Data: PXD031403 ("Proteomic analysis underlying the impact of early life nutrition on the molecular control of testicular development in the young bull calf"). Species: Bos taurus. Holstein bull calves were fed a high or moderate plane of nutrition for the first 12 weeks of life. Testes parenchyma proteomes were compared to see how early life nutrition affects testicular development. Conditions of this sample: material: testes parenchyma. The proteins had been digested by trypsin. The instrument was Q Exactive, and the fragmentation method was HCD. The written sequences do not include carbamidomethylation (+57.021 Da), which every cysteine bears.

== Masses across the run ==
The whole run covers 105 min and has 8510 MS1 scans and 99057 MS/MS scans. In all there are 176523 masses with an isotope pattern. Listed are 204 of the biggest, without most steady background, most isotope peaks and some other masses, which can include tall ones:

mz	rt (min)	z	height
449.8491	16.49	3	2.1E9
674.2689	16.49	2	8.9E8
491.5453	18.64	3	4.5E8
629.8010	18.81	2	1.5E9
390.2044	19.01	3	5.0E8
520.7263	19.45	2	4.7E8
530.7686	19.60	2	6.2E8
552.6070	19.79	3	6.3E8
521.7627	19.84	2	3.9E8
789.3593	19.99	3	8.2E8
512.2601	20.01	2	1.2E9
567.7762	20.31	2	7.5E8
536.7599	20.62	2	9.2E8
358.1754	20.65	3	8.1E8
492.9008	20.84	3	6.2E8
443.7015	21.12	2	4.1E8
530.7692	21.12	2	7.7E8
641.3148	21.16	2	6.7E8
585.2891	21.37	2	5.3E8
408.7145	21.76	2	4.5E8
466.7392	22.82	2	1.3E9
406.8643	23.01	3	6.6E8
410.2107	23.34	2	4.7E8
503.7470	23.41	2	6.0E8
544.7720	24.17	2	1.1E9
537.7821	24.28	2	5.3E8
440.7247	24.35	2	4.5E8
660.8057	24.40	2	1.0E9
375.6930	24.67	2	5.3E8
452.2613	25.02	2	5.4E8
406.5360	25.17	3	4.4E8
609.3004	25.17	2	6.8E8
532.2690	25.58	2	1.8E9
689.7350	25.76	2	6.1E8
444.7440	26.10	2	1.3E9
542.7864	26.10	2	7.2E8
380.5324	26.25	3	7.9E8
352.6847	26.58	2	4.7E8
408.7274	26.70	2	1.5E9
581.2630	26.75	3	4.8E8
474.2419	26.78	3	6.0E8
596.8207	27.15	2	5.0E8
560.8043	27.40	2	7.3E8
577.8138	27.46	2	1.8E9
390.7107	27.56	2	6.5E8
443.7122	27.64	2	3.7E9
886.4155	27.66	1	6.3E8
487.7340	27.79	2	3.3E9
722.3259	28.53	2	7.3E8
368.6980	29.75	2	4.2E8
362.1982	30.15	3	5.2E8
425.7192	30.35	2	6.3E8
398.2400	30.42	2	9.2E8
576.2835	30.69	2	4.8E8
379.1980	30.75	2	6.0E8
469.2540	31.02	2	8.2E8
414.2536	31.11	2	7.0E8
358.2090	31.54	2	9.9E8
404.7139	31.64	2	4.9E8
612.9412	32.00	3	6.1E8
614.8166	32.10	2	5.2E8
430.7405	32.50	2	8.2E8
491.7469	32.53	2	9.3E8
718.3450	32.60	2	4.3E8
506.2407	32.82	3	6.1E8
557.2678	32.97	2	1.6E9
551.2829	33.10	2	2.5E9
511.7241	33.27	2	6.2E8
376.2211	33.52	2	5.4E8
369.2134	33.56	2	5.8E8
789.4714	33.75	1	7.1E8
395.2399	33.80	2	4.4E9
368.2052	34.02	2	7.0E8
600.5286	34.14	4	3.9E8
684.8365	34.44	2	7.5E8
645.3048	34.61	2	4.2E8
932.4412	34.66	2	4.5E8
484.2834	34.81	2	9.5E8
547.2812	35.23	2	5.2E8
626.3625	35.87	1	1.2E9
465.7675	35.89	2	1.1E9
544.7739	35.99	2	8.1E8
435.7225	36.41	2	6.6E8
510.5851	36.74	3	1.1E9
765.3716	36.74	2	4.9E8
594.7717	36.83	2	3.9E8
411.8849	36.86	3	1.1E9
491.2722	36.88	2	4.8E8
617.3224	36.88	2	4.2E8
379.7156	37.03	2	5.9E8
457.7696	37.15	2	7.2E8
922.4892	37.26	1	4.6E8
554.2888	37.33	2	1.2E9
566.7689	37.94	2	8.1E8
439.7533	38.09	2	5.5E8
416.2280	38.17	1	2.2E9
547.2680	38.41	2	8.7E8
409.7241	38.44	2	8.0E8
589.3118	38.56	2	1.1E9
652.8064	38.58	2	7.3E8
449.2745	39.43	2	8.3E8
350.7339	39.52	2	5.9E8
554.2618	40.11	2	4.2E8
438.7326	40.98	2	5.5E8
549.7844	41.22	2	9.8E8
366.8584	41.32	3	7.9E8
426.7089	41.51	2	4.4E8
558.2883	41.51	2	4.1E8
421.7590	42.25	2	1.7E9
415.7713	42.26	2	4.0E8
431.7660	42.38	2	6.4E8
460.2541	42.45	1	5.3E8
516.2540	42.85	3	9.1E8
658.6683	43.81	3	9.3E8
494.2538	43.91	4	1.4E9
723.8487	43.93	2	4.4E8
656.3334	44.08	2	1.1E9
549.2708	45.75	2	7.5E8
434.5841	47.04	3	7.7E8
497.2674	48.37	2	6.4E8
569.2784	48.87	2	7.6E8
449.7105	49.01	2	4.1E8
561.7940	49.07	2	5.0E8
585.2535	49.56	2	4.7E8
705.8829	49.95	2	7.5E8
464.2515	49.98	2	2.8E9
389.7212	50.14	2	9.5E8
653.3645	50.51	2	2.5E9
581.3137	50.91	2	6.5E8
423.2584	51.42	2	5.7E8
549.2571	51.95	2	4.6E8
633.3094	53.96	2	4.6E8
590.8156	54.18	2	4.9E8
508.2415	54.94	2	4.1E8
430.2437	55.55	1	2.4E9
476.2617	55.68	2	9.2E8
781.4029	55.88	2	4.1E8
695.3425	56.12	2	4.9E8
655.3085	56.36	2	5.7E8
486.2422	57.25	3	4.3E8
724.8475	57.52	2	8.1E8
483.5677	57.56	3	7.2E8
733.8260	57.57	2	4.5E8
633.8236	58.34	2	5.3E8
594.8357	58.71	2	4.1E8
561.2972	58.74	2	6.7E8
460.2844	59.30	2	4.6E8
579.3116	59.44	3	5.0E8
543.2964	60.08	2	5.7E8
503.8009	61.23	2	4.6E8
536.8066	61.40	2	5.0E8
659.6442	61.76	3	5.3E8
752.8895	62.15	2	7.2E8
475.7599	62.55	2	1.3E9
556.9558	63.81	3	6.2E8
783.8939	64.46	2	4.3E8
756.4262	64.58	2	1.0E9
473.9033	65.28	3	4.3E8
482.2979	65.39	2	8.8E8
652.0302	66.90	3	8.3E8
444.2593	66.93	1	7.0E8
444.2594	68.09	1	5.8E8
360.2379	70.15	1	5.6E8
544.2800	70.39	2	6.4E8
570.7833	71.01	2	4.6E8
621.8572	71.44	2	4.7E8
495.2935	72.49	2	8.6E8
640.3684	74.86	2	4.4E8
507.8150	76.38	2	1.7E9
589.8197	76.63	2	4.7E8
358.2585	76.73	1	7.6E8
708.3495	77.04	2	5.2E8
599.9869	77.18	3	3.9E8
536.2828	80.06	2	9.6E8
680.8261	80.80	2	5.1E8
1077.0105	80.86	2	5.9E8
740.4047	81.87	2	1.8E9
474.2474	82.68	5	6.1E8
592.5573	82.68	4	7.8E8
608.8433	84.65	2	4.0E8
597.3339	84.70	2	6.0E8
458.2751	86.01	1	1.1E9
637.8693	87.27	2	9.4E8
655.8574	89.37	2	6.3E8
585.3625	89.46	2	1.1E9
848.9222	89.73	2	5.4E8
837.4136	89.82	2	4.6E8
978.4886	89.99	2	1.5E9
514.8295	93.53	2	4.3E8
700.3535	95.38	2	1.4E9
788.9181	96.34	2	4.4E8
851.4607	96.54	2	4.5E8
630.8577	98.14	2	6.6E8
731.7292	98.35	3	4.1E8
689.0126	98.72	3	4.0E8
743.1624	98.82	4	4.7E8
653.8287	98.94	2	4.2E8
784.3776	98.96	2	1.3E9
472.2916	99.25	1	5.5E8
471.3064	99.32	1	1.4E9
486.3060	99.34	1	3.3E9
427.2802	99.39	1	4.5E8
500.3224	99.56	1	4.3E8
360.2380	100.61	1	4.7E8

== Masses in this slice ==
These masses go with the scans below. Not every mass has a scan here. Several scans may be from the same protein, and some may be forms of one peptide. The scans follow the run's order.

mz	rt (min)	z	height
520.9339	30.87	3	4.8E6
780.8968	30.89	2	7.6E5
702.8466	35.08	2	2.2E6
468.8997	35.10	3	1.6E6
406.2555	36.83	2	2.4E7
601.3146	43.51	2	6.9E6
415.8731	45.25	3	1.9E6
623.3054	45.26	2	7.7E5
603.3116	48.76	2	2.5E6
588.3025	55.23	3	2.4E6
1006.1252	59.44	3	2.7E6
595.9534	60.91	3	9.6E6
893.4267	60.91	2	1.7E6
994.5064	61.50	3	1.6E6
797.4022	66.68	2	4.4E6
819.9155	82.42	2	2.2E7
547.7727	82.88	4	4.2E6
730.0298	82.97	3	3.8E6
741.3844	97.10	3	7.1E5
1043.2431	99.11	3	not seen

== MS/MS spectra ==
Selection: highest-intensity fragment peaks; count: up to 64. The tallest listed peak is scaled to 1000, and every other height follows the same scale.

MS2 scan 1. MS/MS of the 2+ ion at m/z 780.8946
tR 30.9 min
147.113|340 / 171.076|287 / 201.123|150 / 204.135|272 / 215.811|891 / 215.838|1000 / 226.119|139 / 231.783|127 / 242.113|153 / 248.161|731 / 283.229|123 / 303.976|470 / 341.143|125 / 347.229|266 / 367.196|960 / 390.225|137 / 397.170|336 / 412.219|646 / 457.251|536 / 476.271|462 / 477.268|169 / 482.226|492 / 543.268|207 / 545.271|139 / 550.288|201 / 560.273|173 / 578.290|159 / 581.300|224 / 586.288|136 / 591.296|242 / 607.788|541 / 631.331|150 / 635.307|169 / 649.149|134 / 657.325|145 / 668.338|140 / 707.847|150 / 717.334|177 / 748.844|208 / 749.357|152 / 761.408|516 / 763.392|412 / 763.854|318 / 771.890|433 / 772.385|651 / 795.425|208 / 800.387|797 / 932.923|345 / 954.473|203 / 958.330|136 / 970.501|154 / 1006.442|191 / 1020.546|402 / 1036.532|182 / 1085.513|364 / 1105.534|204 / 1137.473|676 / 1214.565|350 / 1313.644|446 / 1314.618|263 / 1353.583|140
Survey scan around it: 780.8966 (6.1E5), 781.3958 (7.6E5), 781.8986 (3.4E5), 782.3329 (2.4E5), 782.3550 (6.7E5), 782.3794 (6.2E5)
Ranking:
1. RKGDEVDGIDEVTK, probability 99%
Protein: Poly [ADP-ribose] polymerase 1 (PARP1, P18493)
What each peak is: [(800.387, "b7"), (248.161, "y2"), (772.385, "parent-NH3++"), (607.788, "b11++"), (457.251, "b4"), (761.408, "y7"), (476.271, "y4"), (1313.644, "b12"), (771.890, "parent-H2O++"), (1085.513, "b10"), (1214.565, "b11"), (147.113, "y1"), (347.229, "y3"), (591.296, "y5"), (543.268, "b10++"), (970.501, "b9"), (707.847, "b13++"), (657.325, "b12++"), (668.338, "b6-NH3"), (586.288, "b5")]

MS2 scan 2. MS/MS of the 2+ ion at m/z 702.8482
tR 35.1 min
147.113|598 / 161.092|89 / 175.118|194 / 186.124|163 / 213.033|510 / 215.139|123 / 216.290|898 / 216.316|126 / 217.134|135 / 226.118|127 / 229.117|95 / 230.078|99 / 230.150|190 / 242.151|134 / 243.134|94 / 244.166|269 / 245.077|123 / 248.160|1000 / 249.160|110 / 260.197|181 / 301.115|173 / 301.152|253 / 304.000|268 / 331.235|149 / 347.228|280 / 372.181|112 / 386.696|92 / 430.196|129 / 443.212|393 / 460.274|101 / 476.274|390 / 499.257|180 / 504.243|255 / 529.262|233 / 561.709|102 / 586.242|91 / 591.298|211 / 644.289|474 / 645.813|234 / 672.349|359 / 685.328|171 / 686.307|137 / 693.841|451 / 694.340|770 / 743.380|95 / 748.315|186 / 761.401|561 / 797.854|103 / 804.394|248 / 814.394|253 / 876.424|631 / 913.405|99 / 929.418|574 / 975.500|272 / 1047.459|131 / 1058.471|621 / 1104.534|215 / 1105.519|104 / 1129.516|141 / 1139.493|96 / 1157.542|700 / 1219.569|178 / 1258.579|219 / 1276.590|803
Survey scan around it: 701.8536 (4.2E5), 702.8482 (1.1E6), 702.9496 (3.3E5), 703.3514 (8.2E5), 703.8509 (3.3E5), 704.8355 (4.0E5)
Against scan 1, the neutral mass is about 156.09 Da lighter. Shared peaks include scan 1's y1, y2, y3, y4, y5 and y7. Moved by the same mass: scan 1's b4 to 301.152 (b3 here), b5 to 430.196 (b4 here), b7 to 644.289 (b6 here), b9 to 814.394 (b8 here), b10 to 929.418 (b9 here).
Ranking:
1. KGDEVDGIDEVTK, probability 99%
Protein: Poly [ADP-ribose] polymerase 1 (PARP1, P18493)
What each peak is: [(248.160, "y2"), (1276.590, "y12"), (694.340, "parent-NH3++"), (1157.542, "b11"), (876.424, "y8"), (1058.471, "b10"), (147.113, "y1"), (929.418, "b9"), (761.401, "y7"), (644.289, "b6"), (693.841, "parent-H2O++"), (476.274, "y4"), (347.228, "y3"), (975.500, "y9"), (814.394, "b8"), (301.152, "b3"), (529.262, "b5"), (1258.579, "b12"), (1104.534, "y10"), (591.298, "y5"), (230.150, "y2-H2O"), (1219.569, "y11"), (186.124, "b2"), (430.196, "b4"), (245.077, "internal-DE"), (229.117, "internal-EV")]

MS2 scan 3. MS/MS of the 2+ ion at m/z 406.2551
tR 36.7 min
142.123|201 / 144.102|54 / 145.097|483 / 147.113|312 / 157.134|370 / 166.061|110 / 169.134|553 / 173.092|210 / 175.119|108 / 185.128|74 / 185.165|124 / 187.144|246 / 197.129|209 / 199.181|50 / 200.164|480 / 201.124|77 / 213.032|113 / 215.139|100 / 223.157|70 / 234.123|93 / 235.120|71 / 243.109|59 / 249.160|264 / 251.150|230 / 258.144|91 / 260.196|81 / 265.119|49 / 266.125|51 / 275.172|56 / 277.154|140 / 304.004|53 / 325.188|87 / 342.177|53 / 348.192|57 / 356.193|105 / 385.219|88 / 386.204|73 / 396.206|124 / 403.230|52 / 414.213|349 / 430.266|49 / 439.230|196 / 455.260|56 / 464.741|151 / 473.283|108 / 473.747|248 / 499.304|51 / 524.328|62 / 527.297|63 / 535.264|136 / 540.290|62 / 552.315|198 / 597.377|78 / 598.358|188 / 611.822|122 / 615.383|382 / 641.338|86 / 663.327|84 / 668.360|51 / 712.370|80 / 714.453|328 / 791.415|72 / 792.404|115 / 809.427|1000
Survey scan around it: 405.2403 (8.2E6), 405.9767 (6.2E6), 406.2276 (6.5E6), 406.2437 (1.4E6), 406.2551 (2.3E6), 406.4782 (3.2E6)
Ranking:
1. PVQNLIK, probability 99%
Protein: Poly [ADP-ribose] polymerase 1 (PARP1, P18493)
What each peak is: [(169.134, "a2"), (615.383, "y5"), (714.453, "y6"), (147.113, "y1"), (197.129, "b2"), (552.315, "b5"), (439.230, "b4"), (598.358, "y5-NH3"), (356.193, "internal-QNL"), (325.188, "b3"), (260.196, "y2"), (455.260, "internal-VQNL"), (342.177, "internal-VQN")]

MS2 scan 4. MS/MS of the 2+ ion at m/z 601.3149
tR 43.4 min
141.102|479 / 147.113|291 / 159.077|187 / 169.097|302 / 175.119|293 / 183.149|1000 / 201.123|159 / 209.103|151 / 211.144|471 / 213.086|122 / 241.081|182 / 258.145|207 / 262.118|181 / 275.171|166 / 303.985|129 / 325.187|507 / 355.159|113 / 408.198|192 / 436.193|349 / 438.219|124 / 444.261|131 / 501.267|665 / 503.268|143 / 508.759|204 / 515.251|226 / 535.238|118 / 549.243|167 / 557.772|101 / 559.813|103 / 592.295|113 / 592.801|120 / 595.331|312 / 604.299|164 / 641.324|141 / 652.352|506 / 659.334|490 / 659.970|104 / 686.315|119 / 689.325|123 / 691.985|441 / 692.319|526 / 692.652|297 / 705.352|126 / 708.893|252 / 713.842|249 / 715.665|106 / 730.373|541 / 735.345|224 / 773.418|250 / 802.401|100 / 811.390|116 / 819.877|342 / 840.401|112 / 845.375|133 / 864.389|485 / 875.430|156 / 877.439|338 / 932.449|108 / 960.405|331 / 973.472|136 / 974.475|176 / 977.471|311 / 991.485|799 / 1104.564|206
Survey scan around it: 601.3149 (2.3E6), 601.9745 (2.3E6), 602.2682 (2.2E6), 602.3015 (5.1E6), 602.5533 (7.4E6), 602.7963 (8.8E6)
Ranking:
1. PLNFAGTPEQK, probability 99%
Protein: Beta-hexosaminidase (HEXB, H7BWW2)
What each peak is: [(183.149, "a2"), (991.485, "y9"), (501.267, "y4"), (730.373, "y7"), (325.187, "b3"), (659.334, "y6"), (211.144, "b2"), (877.439, "y8"), (147.113, "y1"), (258.145, "y2-NH3"), (1104.564, "y10"), (275.171, "y2"), (641.324, "y6-H2O"), (973.472, "y9-H2O"), (592.801, "parent-NH3++"), (355.159, "internal-PEQ")]

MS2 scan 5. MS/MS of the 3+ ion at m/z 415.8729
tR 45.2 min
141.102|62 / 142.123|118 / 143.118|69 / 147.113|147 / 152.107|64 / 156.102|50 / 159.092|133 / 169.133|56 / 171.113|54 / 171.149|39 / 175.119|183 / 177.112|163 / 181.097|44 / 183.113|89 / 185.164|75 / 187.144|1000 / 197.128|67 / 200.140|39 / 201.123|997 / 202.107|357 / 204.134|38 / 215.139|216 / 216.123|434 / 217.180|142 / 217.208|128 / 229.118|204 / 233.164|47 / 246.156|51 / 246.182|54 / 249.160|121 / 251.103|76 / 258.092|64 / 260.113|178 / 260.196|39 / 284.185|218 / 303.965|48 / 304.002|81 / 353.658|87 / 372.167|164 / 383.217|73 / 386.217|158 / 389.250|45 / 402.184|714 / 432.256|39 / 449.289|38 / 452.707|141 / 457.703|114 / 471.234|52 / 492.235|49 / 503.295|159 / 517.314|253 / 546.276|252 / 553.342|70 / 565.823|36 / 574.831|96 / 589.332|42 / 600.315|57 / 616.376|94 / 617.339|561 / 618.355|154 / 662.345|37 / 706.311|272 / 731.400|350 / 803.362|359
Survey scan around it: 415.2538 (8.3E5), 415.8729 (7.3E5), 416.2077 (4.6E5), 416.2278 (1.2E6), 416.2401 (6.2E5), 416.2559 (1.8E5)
Ranking:
1. DLLTPCYHAR, probability 99%
Protein: Beta-hexosaminidase (HEXB, H7BWW2)
What each peak is: [(201.123, "a2"), (402.184, "y6++"), (803.362, "y6"), (706.311, "y5"), (546.276, "y4"), (229.118, "b2"), (175.119, "y1"), (372.167, "internal-YHA"), (452.707, "y7++"), (353.658, "y5++"), (383.217, "y3"), (246.156, "y2")]

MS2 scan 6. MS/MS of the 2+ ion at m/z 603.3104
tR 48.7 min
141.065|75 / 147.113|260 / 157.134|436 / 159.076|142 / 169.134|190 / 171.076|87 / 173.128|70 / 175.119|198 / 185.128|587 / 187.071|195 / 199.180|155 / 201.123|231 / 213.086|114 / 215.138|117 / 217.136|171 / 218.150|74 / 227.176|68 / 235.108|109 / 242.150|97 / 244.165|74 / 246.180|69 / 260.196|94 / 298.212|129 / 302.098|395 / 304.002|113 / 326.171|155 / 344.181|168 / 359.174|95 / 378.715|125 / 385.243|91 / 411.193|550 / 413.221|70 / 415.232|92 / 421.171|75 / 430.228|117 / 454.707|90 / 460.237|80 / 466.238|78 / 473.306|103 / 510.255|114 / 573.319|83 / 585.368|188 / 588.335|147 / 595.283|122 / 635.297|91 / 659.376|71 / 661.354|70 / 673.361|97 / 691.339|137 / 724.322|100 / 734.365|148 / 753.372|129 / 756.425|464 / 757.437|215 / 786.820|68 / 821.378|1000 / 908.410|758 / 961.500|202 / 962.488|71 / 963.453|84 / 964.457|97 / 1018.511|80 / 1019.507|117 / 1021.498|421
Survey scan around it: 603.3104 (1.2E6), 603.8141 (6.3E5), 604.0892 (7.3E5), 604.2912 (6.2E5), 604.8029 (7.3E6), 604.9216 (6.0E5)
Ranking:
1. ALLSPEEYQR, probability 99%
Protein: RanBP-type and C3HC4-type zinc finger-containing protein 1 (RBCK1, A0AAA9SRJ4)
What each peak is: [(821.378, "y6"), (908.410, "y7"), (185.128, "b2"), (411.193, "y6++"), (157.134, "a2"), (1021.498, "y8"), (201.123, "internal-LS"), (175.119, "y1"), (199.180, "internal-LL-CO"), (298.212, "b3"), (595.283, "y4"), (724.322, "y5"), (385.243, "b4"), (454.707, "y7++"), (466.238, "y3"), (421.171, "internal-EYQ"), (173.128, "internal-LS-CO"), (227.176, "internal-LL")]

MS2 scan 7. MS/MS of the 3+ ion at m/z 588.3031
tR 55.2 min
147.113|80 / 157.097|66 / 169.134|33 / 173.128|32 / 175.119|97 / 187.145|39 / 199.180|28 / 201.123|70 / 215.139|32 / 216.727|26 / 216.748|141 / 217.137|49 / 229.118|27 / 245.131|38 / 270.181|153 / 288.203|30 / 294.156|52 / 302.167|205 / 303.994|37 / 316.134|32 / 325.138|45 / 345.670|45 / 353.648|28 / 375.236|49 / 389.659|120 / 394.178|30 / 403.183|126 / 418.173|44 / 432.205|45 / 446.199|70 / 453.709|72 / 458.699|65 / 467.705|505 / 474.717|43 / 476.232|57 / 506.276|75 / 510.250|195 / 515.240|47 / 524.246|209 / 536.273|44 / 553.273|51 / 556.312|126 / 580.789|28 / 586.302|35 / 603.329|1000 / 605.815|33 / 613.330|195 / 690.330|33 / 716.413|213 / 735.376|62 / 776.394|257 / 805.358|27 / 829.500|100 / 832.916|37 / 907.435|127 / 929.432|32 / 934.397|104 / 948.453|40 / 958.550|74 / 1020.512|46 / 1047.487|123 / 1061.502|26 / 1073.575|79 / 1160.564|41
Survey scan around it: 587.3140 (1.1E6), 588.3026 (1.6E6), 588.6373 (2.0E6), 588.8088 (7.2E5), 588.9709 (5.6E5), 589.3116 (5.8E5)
Ranking:
1. VGHSTAHDEIIPMSIR, probability 99%
Protein: Malectin (MLEC, A0AAA9TDE9)
What each peak is: [(603.329, "y5"), (467.705, "b9++"), (716.413, "y6"), (524.246, "b10++"), (302.167, "y5++"), (403.183, "b8++"), (1047.487, "b10"), (934.397, "b9"), (829.500, "y7"), (175.119, "y1"), (1073.575, "y9"), (506.276, "y4"), (201.123, "internal-SI"), (157.097, "b2"), (458.699, "b9-H2O++"), (735.376, "y13++"), (294.156, "b3"), (553.273, "b6"), (375.236, "y3"), (515.240, "b10-H2O++"), (345.670, "b7++"), (536.273, "y14+++"), (1160.564, "b11"), (245.131, "y4-NH3++"), (586.302, "y5-NH3"), (605.815, "y10++"), (690.330, "b7"), (173.128, "internal-SI-CO"), (316.134, "internal-PMS"), (394.178, "b8-H2O++"), (288.203, "y2"), (580.789, "b11++"), (805.358, "b8")]

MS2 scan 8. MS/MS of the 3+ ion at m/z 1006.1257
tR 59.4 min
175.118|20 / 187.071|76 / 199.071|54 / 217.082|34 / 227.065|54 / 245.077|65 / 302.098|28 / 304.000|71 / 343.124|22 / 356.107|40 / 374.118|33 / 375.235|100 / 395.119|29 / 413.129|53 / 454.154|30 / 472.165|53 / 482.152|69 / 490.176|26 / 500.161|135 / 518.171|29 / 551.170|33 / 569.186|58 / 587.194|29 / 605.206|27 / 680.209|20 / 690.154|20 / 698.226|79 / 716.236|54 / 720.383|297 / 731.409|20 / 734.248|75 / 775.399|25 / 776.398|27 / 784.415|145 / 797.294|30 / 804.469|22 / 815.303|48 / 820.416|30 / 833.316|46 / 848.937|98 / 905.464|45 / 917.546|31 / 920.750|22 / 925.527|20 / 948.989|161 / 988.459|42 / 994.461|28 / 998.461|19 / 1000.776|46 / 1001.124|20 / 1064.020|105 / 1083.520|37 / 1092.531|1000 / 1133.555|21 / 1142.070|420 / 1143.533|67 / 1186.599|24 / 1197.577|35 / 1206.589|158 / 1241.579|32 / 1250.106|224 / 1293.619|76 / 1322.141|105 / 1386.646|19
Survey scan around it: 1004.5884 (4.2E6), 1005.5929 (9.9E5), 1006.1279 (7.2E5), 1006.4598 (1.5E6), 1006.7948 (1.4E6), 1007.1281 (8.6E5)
Ranking:
1. EDEGSSEVGDDSLEQPRPAGTEALGDSLR, probability 99%
Protein: TMX4 protein (TMX4, A6H732)
What each peak is: [(1092.531, "y21++"), (1142.070, "y22++"), (720.383, "y14++"), (1250.106, "y24++"), (948.989, "y18++"), (1206.589, "y23++"), (784.415, "y15++"), (500.161, "b5-H2O"), (1322.141, "y26++"), (1064.020, "y20++"), (375.235, "y3"), (848.937, "y16++"), (187.071, "internal-EG"), (1293.619, "y25++"), (734.248, "b7"), (245.077, "b2"), (716.236, "b7-H2O"), (227.065, "b2-H2O"), (413.129, "b4-H2O"), (815.303, "b8-H2O"), (833.316, "b8"), (905.464, "y17++"), (356.107, "b3-H2O"), (1083.520, "y21-H2O++"), (1197.577, "y23-H2O++"), (217.082, "a2"), (374.118, "b3"), (1241.579, "y24-NH3++"), (518.171, "b5"), (587.194, "b6-H2O"), (302.098, "internal-DEG"), (605.206, "b6"), (490.176, "a5"), (775.399, "y15-H2O++"), (1186.599, "y12"), (1133.555, "y22-NH3++"), (175.118, "y1"), (731.409, "y7"), (1386.646, "y27++")]

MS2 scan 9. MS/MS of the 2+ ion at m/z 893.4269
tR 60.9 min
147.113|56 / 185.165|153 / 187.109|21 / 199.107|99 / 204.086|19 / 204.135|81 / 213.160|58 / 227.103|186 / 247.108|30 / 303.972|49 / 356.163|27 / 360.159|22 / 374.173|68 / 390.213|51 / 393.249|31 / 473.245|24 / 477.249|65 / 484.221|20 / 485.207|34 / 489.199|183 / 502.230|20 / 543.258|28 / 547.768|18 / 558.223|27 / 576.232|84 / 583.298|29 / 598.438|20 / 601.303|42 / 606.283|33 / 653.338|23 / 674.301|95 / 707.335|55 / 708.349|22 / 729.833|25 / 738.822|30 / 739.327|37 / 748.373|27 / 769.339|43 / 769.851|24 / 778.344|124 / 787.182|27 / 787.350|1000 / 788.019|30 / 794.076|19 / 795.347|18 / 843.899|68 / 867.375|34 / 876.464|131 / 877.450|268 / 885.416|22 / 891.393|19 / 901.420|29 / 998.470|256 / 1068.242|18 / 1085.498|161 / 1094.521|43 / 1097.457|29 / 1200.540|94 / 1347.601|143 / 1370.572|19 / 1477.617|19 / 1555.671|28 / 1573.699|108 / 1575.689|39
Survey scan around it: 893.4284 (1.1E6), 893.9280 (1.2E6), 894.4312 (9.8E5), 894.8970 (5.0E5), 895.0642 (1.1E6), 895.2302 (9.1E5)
Ranking:
1. VLPEFDSPGHTESWGK, probability 99%
Protein: Beta-hexosaminidase (HEXB, H7BWW2)
What each peak is: [(787.350, "y14++"), (998.470, "y9"), (227.103, "internal-PE"), (489.199, "internal-PEFD"), (1085.498, "y10"), (185.165, "a2"), (1347.601, "y12"), (778.344, "y14-H2O++"), (1573.699, "y14"), (199.107, "internal-PE-CO"), (674.301, "y12++"), (1200.540, "y11"), (576.232, "internal-PEFDS"), (204.135, "y2"), (374.173, "internal-PEF"), (843.899, "y15++"), (477.249, "y4"), (213.160, "b2"), (147.113, "y1"), (707.335, "y6"), (390.213, "y3"), (739.327, "y13++ iso1"), (606.283, "y5"), (738.822, "y13++"), (901.420, "y8"), (1555.671, "y14-H2O"), (543.258, "y10++"), (356.163, "internal-PEF-H2O"), (187.109, "y2-NH3")]

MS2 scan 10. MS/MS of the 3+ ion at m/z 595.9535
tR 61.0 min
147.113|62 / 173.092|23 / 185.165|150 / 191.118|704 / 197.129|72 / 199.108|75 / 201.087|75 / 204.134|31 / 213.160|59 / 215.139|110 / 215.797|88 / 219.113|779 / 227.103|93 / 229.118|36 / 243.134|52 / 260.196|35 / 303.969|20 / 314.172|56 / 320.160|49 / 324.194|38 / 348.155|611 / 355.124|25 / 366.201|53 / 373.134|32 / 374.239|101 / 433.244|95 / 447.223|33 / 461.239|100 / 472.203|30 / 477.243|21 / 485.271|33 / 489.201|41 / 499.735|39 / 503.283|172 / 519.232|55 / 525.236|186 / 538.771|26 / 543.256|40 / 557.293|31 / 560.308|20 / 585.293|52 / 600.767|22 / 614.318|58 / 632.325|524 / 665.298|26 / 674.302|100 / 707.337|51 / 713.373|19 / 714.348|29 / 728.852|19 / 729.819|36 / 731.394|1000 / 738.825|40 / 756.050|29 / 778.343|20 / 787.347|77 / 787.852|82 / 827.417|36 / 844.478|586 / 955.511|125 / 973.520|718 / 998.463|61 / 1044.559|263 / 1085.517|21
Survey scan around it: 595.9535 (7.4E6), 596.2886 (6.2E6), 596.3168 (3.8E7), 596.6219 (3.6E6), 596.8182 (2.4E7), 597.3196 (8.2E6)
Same neutral mass as scan 9, at another charge and at about the same time. The peaks in common include scan 9's y2, y4, y6, y9, y10++, y12++, y13++ and y14++.
Ranking:
1. VLPEFDSPGHTESWGK, probability 90%
Protein: Beta-hexosaminidase (HEXB, H7BWW2)
What each peak is: [(525.236, "y14+++"), (185.165, "a2"), (674.302, "y12++"), (787.852, "y14++ iso1"), (787.347, "y14++"), (147.113, "y1"), (998.463, "y9"), (213.160, "b2"), (707.337, "y6"), (738.825, "y13++"), (543.256, "y10++"), (499.735, "y9++"), (729.819, "y13-H2O++"), (204.134, "y2"), (665.298, "y12-H2O++"), (600.767, "y11++"), (477.243, "y4"), (778.343, "y14-H2O++")]
Apparently also in the isolation window: FAEIVEENLK (2+), giving b2 219.113, y2 260.196, b3 348.155, y3 374.239, b4 461.239, y4 503.283, b5 560.308, y5 632.325, y6 731.394, y7 844.478, y8 973.520, y9 1044.559

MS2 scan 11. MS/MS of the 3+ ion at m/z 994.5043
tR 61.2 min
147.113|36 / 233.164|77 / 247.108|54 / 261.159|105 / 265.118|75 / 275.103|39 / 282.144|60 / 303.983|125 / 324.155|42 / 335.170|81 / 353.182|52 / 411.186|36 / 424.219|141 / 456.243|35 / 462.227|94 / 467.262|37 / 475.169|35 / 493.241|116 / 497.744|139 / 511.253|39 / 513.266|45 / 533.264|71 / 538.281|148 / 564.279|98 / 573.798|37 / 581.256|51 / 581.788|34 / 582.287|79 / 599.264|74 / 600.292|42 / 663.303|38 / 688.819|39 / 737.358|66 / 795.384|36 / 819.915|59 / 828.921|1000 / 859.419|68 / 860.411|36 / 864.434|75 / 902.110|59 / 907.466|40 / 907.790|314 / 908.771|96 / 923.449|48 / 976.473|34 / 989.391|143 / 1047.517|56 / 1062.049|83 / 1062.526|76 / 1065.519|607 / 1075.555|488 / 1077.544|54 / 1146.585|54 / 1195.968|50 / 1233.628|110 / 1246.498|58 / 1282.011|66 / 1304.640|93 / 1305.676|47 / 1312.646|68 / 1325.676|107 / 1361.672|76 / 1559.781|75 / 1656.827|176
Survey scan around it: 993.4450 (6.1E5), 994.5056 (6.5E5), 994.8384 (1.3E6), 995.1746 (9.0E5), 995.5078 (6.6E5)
Ranking:
1. IFPPESSTPVGAAAPPSAASAPAAVHSGPPDK, probability 99%
Protein: Poly [ADP-ribose] polymerase 1 (PARP1, P18493)
What each peak is: [(828.921, "y18++"), (1075.555, "y11"), (907.790, "y30+++"), (1656.827, "y18"), (538.281, "y11++"), (424.219, "internal-PPSAA"), (1233.628, "y13"), (1325.676, "b14"), (261.159, "b2"), (1304.640, "y14"), (1062.049, "y24++"), (582.287, "y6-H2O"), (233.164, "a2"), (1559.781, "y17"), (864.434, "y19++"), (599.264, "internal-PPESST"), (859.419, "b8"), (1312.646, "y29++"), (737.358, "y7"), (282.144, "internal-PPS"), (819.915, "y18-H2O++"), (1146.585, "y12"), (353.182, "internal-APPS"), (513.266, "y5"), (324.155, "internal-PPE"), (600.292, "y6"), (907.466, "y9"), (511.253, "internal-PPSAAS"), (573.798, "y12++"), (467.262, "internal-PVGAAA"), (147.113, "y1"), (411.186, "internal-PPES"), (456.243, "y4")]

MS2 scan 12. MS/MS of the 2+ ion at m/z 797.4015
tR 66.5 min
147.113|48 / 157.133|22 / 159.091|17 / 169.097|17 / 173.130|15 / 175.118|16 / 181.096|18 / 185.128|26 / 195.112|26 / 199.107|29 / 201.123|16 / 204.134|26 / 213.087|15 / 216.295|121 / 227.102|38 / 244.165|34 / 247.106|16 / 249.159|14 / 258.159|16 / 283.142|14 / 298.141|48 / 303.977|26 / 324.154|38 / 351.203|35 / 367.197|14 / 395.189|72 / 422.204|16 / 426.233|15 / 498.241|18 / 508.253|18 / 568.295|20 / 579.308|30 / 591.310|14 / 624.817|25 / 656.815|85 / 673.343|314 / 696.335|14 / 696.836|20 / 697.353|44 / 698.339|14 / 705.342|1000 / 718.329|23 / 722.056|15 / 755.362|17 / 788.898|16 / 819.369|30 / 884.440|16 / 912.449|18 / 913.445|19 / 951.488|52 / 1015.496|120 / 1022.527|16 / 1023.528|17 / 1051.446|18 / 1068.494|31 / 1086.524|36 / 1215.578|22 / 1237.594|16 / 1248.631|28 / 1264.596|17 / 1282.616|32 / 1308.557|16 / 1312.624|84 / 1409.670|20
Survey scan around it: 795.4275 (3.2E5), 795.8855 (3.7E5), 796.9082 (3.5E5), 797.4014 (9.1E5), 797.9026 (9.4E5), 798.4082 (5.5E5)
Ranking:
1. IAPPEAPVTGYM(ox)FGK, probability 99%
Protein: Poly [ADP-ribose] polymerase 1 (PARP1, P18493)
What each peak is: [(705.342, "y13++"), (673.343, "y13-CH4SO++"), (1015.496, "y9"), (656.815, "y12++"), (1312.624, "y12"), (951.488, "y9-CH4SO"), (147.113, "y1"), (298.141, "internal-PEA"), (324.154, "internal-PPE"), (227.102, "internal-PE"), (1086.524, "y10"), (351.203, "y3"), (579.308, "b6"), (819.369, "y7"), (199.107, "internal-PE-CO"), (1248.631, "y12-CH4SO"), (204.134, "y2"), (195.112, "internal-PP"), (185.128, "b2"), (624.817, "y12-CH4SO++"), (718.329, "y6"), (157.133, "a2"), (1215.578, "y11"), (1409.670, "y13"), (696.836, "y13-NH3++"), (508.253, "y9++"), (498.241, "y4"), (1023.528, "y10-CH4SO iso1"), (169.097, "internal-AP"), (201.123, "internal-VT"), (1022.527, "y10-CH4SO"), (788.898, "parent-NH3++"), (173.130, "internal-VT-CO"), (591.310, "internal-PPEAPV"), (696.335, "y13-H2O++")]

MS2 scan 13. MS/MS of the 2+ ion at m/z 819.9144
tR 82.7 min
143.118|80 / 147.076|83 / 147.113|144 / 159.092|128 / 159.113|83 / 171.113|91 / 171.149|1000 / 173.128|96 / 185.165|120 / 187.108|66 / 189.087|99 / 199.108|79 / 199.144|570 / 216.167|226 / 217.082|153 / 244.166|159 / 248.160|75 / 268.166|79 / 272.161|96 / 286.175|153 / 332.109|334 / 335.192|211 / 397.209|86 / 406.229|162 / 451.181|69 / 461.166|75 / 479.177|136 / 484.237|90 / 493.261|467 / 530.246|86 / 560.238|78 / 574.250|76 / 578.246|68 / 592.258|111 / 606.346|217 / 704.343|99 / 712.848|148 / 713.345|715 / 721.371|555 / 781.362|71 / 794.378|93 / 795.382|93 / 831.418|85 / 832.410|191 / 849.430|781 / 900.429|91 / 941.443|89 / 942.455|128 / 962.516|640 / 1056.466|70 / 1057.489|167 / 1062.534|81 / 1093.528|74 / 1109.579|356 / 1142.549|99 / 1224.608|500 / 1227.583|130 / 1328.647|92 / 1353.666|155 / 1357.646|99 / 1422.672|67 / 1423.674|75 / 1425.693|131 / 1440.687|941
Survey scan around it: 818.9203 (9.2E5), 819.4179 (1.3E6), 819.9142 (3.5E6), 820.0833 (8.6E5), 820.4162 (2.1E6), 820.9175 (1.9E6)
Ranking:
1. VVSEDFLQDISASTK, probability 99%
Protein: Poly [ADP-ribose] polymerase 1 (PARP1, P18493)
What each peak is: [(171.149, "a2"), (1440.687, "y13"), (849.430, "y8"), (962.516, "y9"), (199.144, "b2"), (721.371, "y7"), (1224.608, "y11"), (493.261, "y5"), (1109.579, "y10"), (332.109, "internal-SED"), (606.346, "y6"), (335.192, "y3"), (832.410, "y8-NH3"), (406.229, "y4"), (217.082, "internal-SE"), (286.175, "b3"), (147.113, "y1"), (479.177, "internal-SEDF"), (189.087, "internal-ST"), (704.343, "y7-NH3"), (272.161, "internal-ISA"), (397.209, "b4-H2O"), (530.246, "b5"), (831.418, "y8-H2O"), (159.113, "internal-VS-CO"), (268.166, "b3-H2O"), (248.160, "y2"), (1423.674, "y13-H2O iso1"), (1422.672, "y13-H2O"), (187.108, "internal-VS")]

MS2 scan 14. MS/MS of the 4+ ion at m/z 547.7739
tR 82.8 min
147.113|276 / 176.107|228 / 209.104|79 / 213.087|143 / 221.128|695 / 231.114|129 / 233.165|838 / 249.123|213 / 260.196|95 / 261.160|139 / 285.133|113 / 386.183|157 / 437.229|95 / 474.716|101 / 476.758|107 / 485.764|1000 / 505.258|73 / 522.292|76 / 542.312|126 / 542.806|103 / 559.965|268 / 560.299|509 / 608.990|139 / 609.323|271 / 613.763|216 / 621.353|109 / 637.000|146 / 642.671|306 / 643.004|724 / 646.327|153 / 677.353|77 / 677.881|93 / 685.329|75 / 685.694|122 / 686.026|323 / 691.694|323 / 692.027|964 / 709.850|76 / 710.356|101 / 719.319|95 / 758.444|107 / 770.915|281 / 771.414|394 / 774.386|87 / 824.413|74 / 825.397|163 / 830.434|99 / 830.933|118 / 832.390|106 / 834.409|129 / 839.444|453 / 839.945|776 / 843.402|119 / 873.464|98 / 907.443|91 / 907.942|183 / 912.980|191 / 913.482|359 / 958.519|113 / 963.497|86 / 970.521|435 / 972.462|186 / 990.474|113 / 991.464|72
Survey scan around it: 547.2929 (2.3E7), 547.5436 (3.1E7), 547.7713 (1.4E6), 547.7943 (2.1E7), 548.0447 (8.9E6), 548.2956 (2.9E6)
Ranking:
1. NTHATTHNAYDLEVVDIFK, probability 90%
Protein: Poly [ADP-ribose] polymerase 1 (PARP1, P18493)
What each peak is: [(147.113, "y1"), (613.763, "b11++"), (474.716, "b9++"), (522.292, "y4")]

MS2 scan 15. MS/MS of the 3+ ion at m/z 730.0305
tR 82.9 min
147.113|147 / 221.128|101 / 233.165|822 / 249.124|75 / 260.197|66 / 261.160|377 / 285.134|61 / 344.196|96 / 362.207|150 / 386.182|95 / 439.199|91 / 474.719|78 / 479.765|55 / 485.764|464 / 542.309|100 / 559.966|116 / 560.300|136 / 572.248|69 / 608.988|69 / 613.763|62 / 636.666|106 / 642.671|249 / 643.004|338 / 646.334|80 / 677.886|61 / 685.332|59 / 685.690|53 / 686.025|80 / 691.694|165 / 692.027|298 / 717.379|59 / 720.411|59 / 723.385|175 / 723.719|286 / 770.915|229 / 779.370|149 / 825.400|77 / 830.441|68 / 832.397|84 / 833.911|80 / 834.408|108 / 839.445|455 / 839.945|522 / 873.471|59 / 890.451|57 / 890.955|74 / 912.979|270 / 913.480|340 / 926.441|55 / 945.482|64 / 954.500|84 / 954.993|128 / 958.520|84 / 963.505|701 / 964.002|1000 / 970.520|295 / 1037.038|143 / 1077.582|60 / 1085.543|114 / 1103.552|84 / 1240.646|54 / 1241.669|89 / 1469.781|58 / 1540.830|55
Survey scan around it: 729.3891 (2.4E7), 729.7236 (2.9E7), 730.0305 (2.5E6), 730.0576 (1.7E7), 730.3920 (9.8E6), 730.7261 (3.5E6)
The same neutral mass as scan 14, at another charge and at about the same time. The peaks in common include scan 14's b9++, b11++ and y1.
Ranking:
1. NTHATTHNAYDLEVVDIFK, probability 90%
Protein: Poly [ADP-ribose] polymerase 1 (PARP1, P18493)
What each peak is: [(147.113, "y1"), (439.199, "b8++"), (474.719, "b9++"), (613.763, "b11++"), (1077.582, "y9"), (1240.646, "y10")]

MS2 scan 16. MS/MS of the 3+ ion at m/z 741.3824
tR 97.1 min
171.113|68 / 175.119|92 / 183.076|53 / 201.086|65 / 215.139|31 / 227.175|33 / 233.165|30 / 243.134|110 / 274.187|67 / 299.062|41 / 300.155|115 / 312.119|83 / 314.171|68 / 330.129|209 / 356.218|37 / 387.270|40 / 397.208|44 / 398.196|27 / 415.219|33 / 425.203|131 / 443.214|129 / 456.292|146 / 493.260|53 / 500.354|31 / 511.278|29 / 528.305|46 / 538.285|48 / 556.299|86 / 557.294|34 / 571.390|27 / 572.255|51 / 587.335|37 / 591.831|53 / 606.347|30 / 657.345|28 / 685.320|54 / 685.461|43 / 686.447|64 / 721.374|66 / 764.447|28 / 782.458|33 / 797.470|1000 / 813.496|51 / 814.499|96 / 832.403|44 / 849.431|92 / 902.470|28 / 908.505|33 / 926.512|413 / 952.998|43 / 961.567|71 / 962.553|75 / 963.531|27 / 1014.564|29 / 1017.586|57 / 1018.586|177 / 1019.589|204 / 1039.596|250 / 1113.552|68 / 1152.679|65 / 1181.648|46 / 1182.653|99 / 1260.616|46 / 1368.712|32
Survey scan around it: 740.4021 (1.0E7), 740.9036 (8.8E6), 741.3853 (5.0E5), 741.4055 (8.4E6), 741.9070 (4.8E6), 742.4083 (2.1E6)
Relative to scan 13, this peptide measures about 583.31 Da heavier. Recurring here: scan 13's y5, y6, y7 and y8. Moved by the same mass: scan 13's b2 to 782.458 (b7 here), b5 to 1113.552 (b10 here).
Ranking:
1. EANIRVVSEDFLQDISASTK, probability 90%
Protein: Poly [ADP-ribose] polymerase 1 (PARP1, P18493)
What each peak is: [(849.431, "y8"), (1113.552, "b10"), (721.374, "y7"), (201.086, "b2"), (493.260, "y5"), (183.076, "b2-H2O"), (1260.616, "b11"), (832.403, "y8-NH3"), (782.458, "b7"), (606.347, "y6"), (764.447, "b7-H2O")]
Apparently also in the isolation window: LGEYGFQNALIVR (2+), giving b2 171.113, y1 175.119, y2 274.187, b3 300.155, y3 387.270, y4 500.354, y5 571.390, y7 813.496, y9 1017.586

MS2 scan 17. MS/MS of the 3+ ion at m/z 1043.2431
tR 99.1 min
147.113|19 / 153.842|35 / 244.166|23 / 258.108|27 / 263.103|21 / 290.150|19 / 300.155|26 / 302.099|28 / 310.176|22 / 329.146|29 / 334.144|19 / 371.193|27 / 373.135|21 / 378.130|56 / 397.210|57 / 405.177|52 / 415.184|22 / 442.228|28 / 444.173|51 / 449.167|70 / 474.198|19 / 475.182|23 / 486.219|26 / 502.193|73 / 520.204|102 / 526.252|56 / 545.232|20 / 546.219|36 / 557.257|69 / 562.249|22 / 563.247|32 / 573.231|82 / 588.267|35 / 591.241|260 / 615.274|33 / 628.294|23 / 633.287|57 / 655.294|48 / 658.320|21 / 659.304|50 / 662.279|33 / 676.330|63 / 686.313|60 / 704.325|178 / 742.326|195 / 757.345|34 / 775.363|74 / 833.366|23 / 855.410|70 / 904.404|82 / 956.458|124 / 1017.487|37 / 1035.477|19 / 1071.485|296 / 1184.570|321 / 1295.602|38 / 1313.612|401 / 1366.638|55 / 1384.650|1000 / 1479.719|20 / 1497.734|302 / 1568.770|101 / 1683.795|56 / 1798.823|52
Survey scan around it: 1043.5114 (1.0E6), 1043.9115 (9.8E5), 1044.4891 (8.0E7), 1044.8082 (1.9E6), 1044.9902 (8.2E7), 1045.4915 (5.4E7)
Ranking:
1. SLQELLSTHLLSPWGAEVKVEPVEAVAPK, probability 55%
Protein: a variant or close relative of Poly [ADP-ribose] polymerase 1 (PARP1, P18493), if the peptide is right
What each peak is: [(244.166, "y2"), (147.113, "y1")]

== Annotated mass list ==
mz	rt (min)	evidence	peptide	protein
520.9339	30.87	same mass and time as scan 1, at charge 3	RKGDEVDGIDEVTK	PARP1
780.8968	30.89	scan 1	RKGDEVDGIDEVTK	PARP1
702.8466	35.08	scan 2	KGDEVDGIDEVTK	PARP1
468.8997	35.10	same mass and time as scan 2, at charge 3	KGDEVDGIDEVTK	PARP1
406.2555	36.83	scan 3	PVQNLIK	PARP1
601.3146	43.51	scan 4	PLNFAGTPEQK	HEXB
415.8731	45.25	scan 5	DLLTPCYHAR	HEXB
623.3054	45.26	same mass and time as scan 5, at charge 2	DLLTPCYHAR	HEXB
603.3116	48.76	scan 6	ALLSPEEYQR	RBCK1
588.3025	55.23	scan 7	VGHSTAHDEIIPMSIR	MLEC
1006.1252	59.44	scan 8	EDEGSSEVGDDSLEQPRPAGTEALGDSLR	TMX4
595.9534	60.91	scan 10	VLPEFDSPGHTESWGK	HEXB
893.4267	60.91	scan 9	VLPEFDSPGHTESWGK	HEXB
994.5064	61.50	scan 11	IFPPESSTPVGAAAPPSAASAPAAVHSGPPDK	PARP1
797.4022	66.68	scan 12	IAPPEAPVTGYM(ox)FGK	PARP1
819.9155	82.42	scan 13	VVSEDFLQDISASTK	PARP1
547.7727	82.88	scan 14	NTHATTHNAYDLEVVDIFK	PARP1
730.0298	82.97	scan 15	NTHATTHNAYDLEVVDIFK	PARP1
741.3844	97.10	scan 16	EANIRVVSEDFLQDISASTK	PARP1
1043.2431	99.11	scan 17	SLQELLSTHLLSPWGAEVKVEPVEAVAPK (uncertain)	a variant or close relative of PARP1, if the peptide is right

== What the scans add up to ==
- Scans 1, 2, 3, 11, 12, 13, 14, 15 and 16: 8 peptides of Poly [ADP-ribose] polymerase 1 (PARP1, P18493). These scans cover residues 211-224, 359-390, 450-469, 670-676, 822-840 and 881-895 of its 1016 residues. Scan 17 may belong here too.
- Scans 4, 5, 9 and 10: 3 peptides of Beta-hexosaminidase (HEXB, H7BWW2). These scans cover residues 265-280, 284-293 and 448-458 of its 537 residues.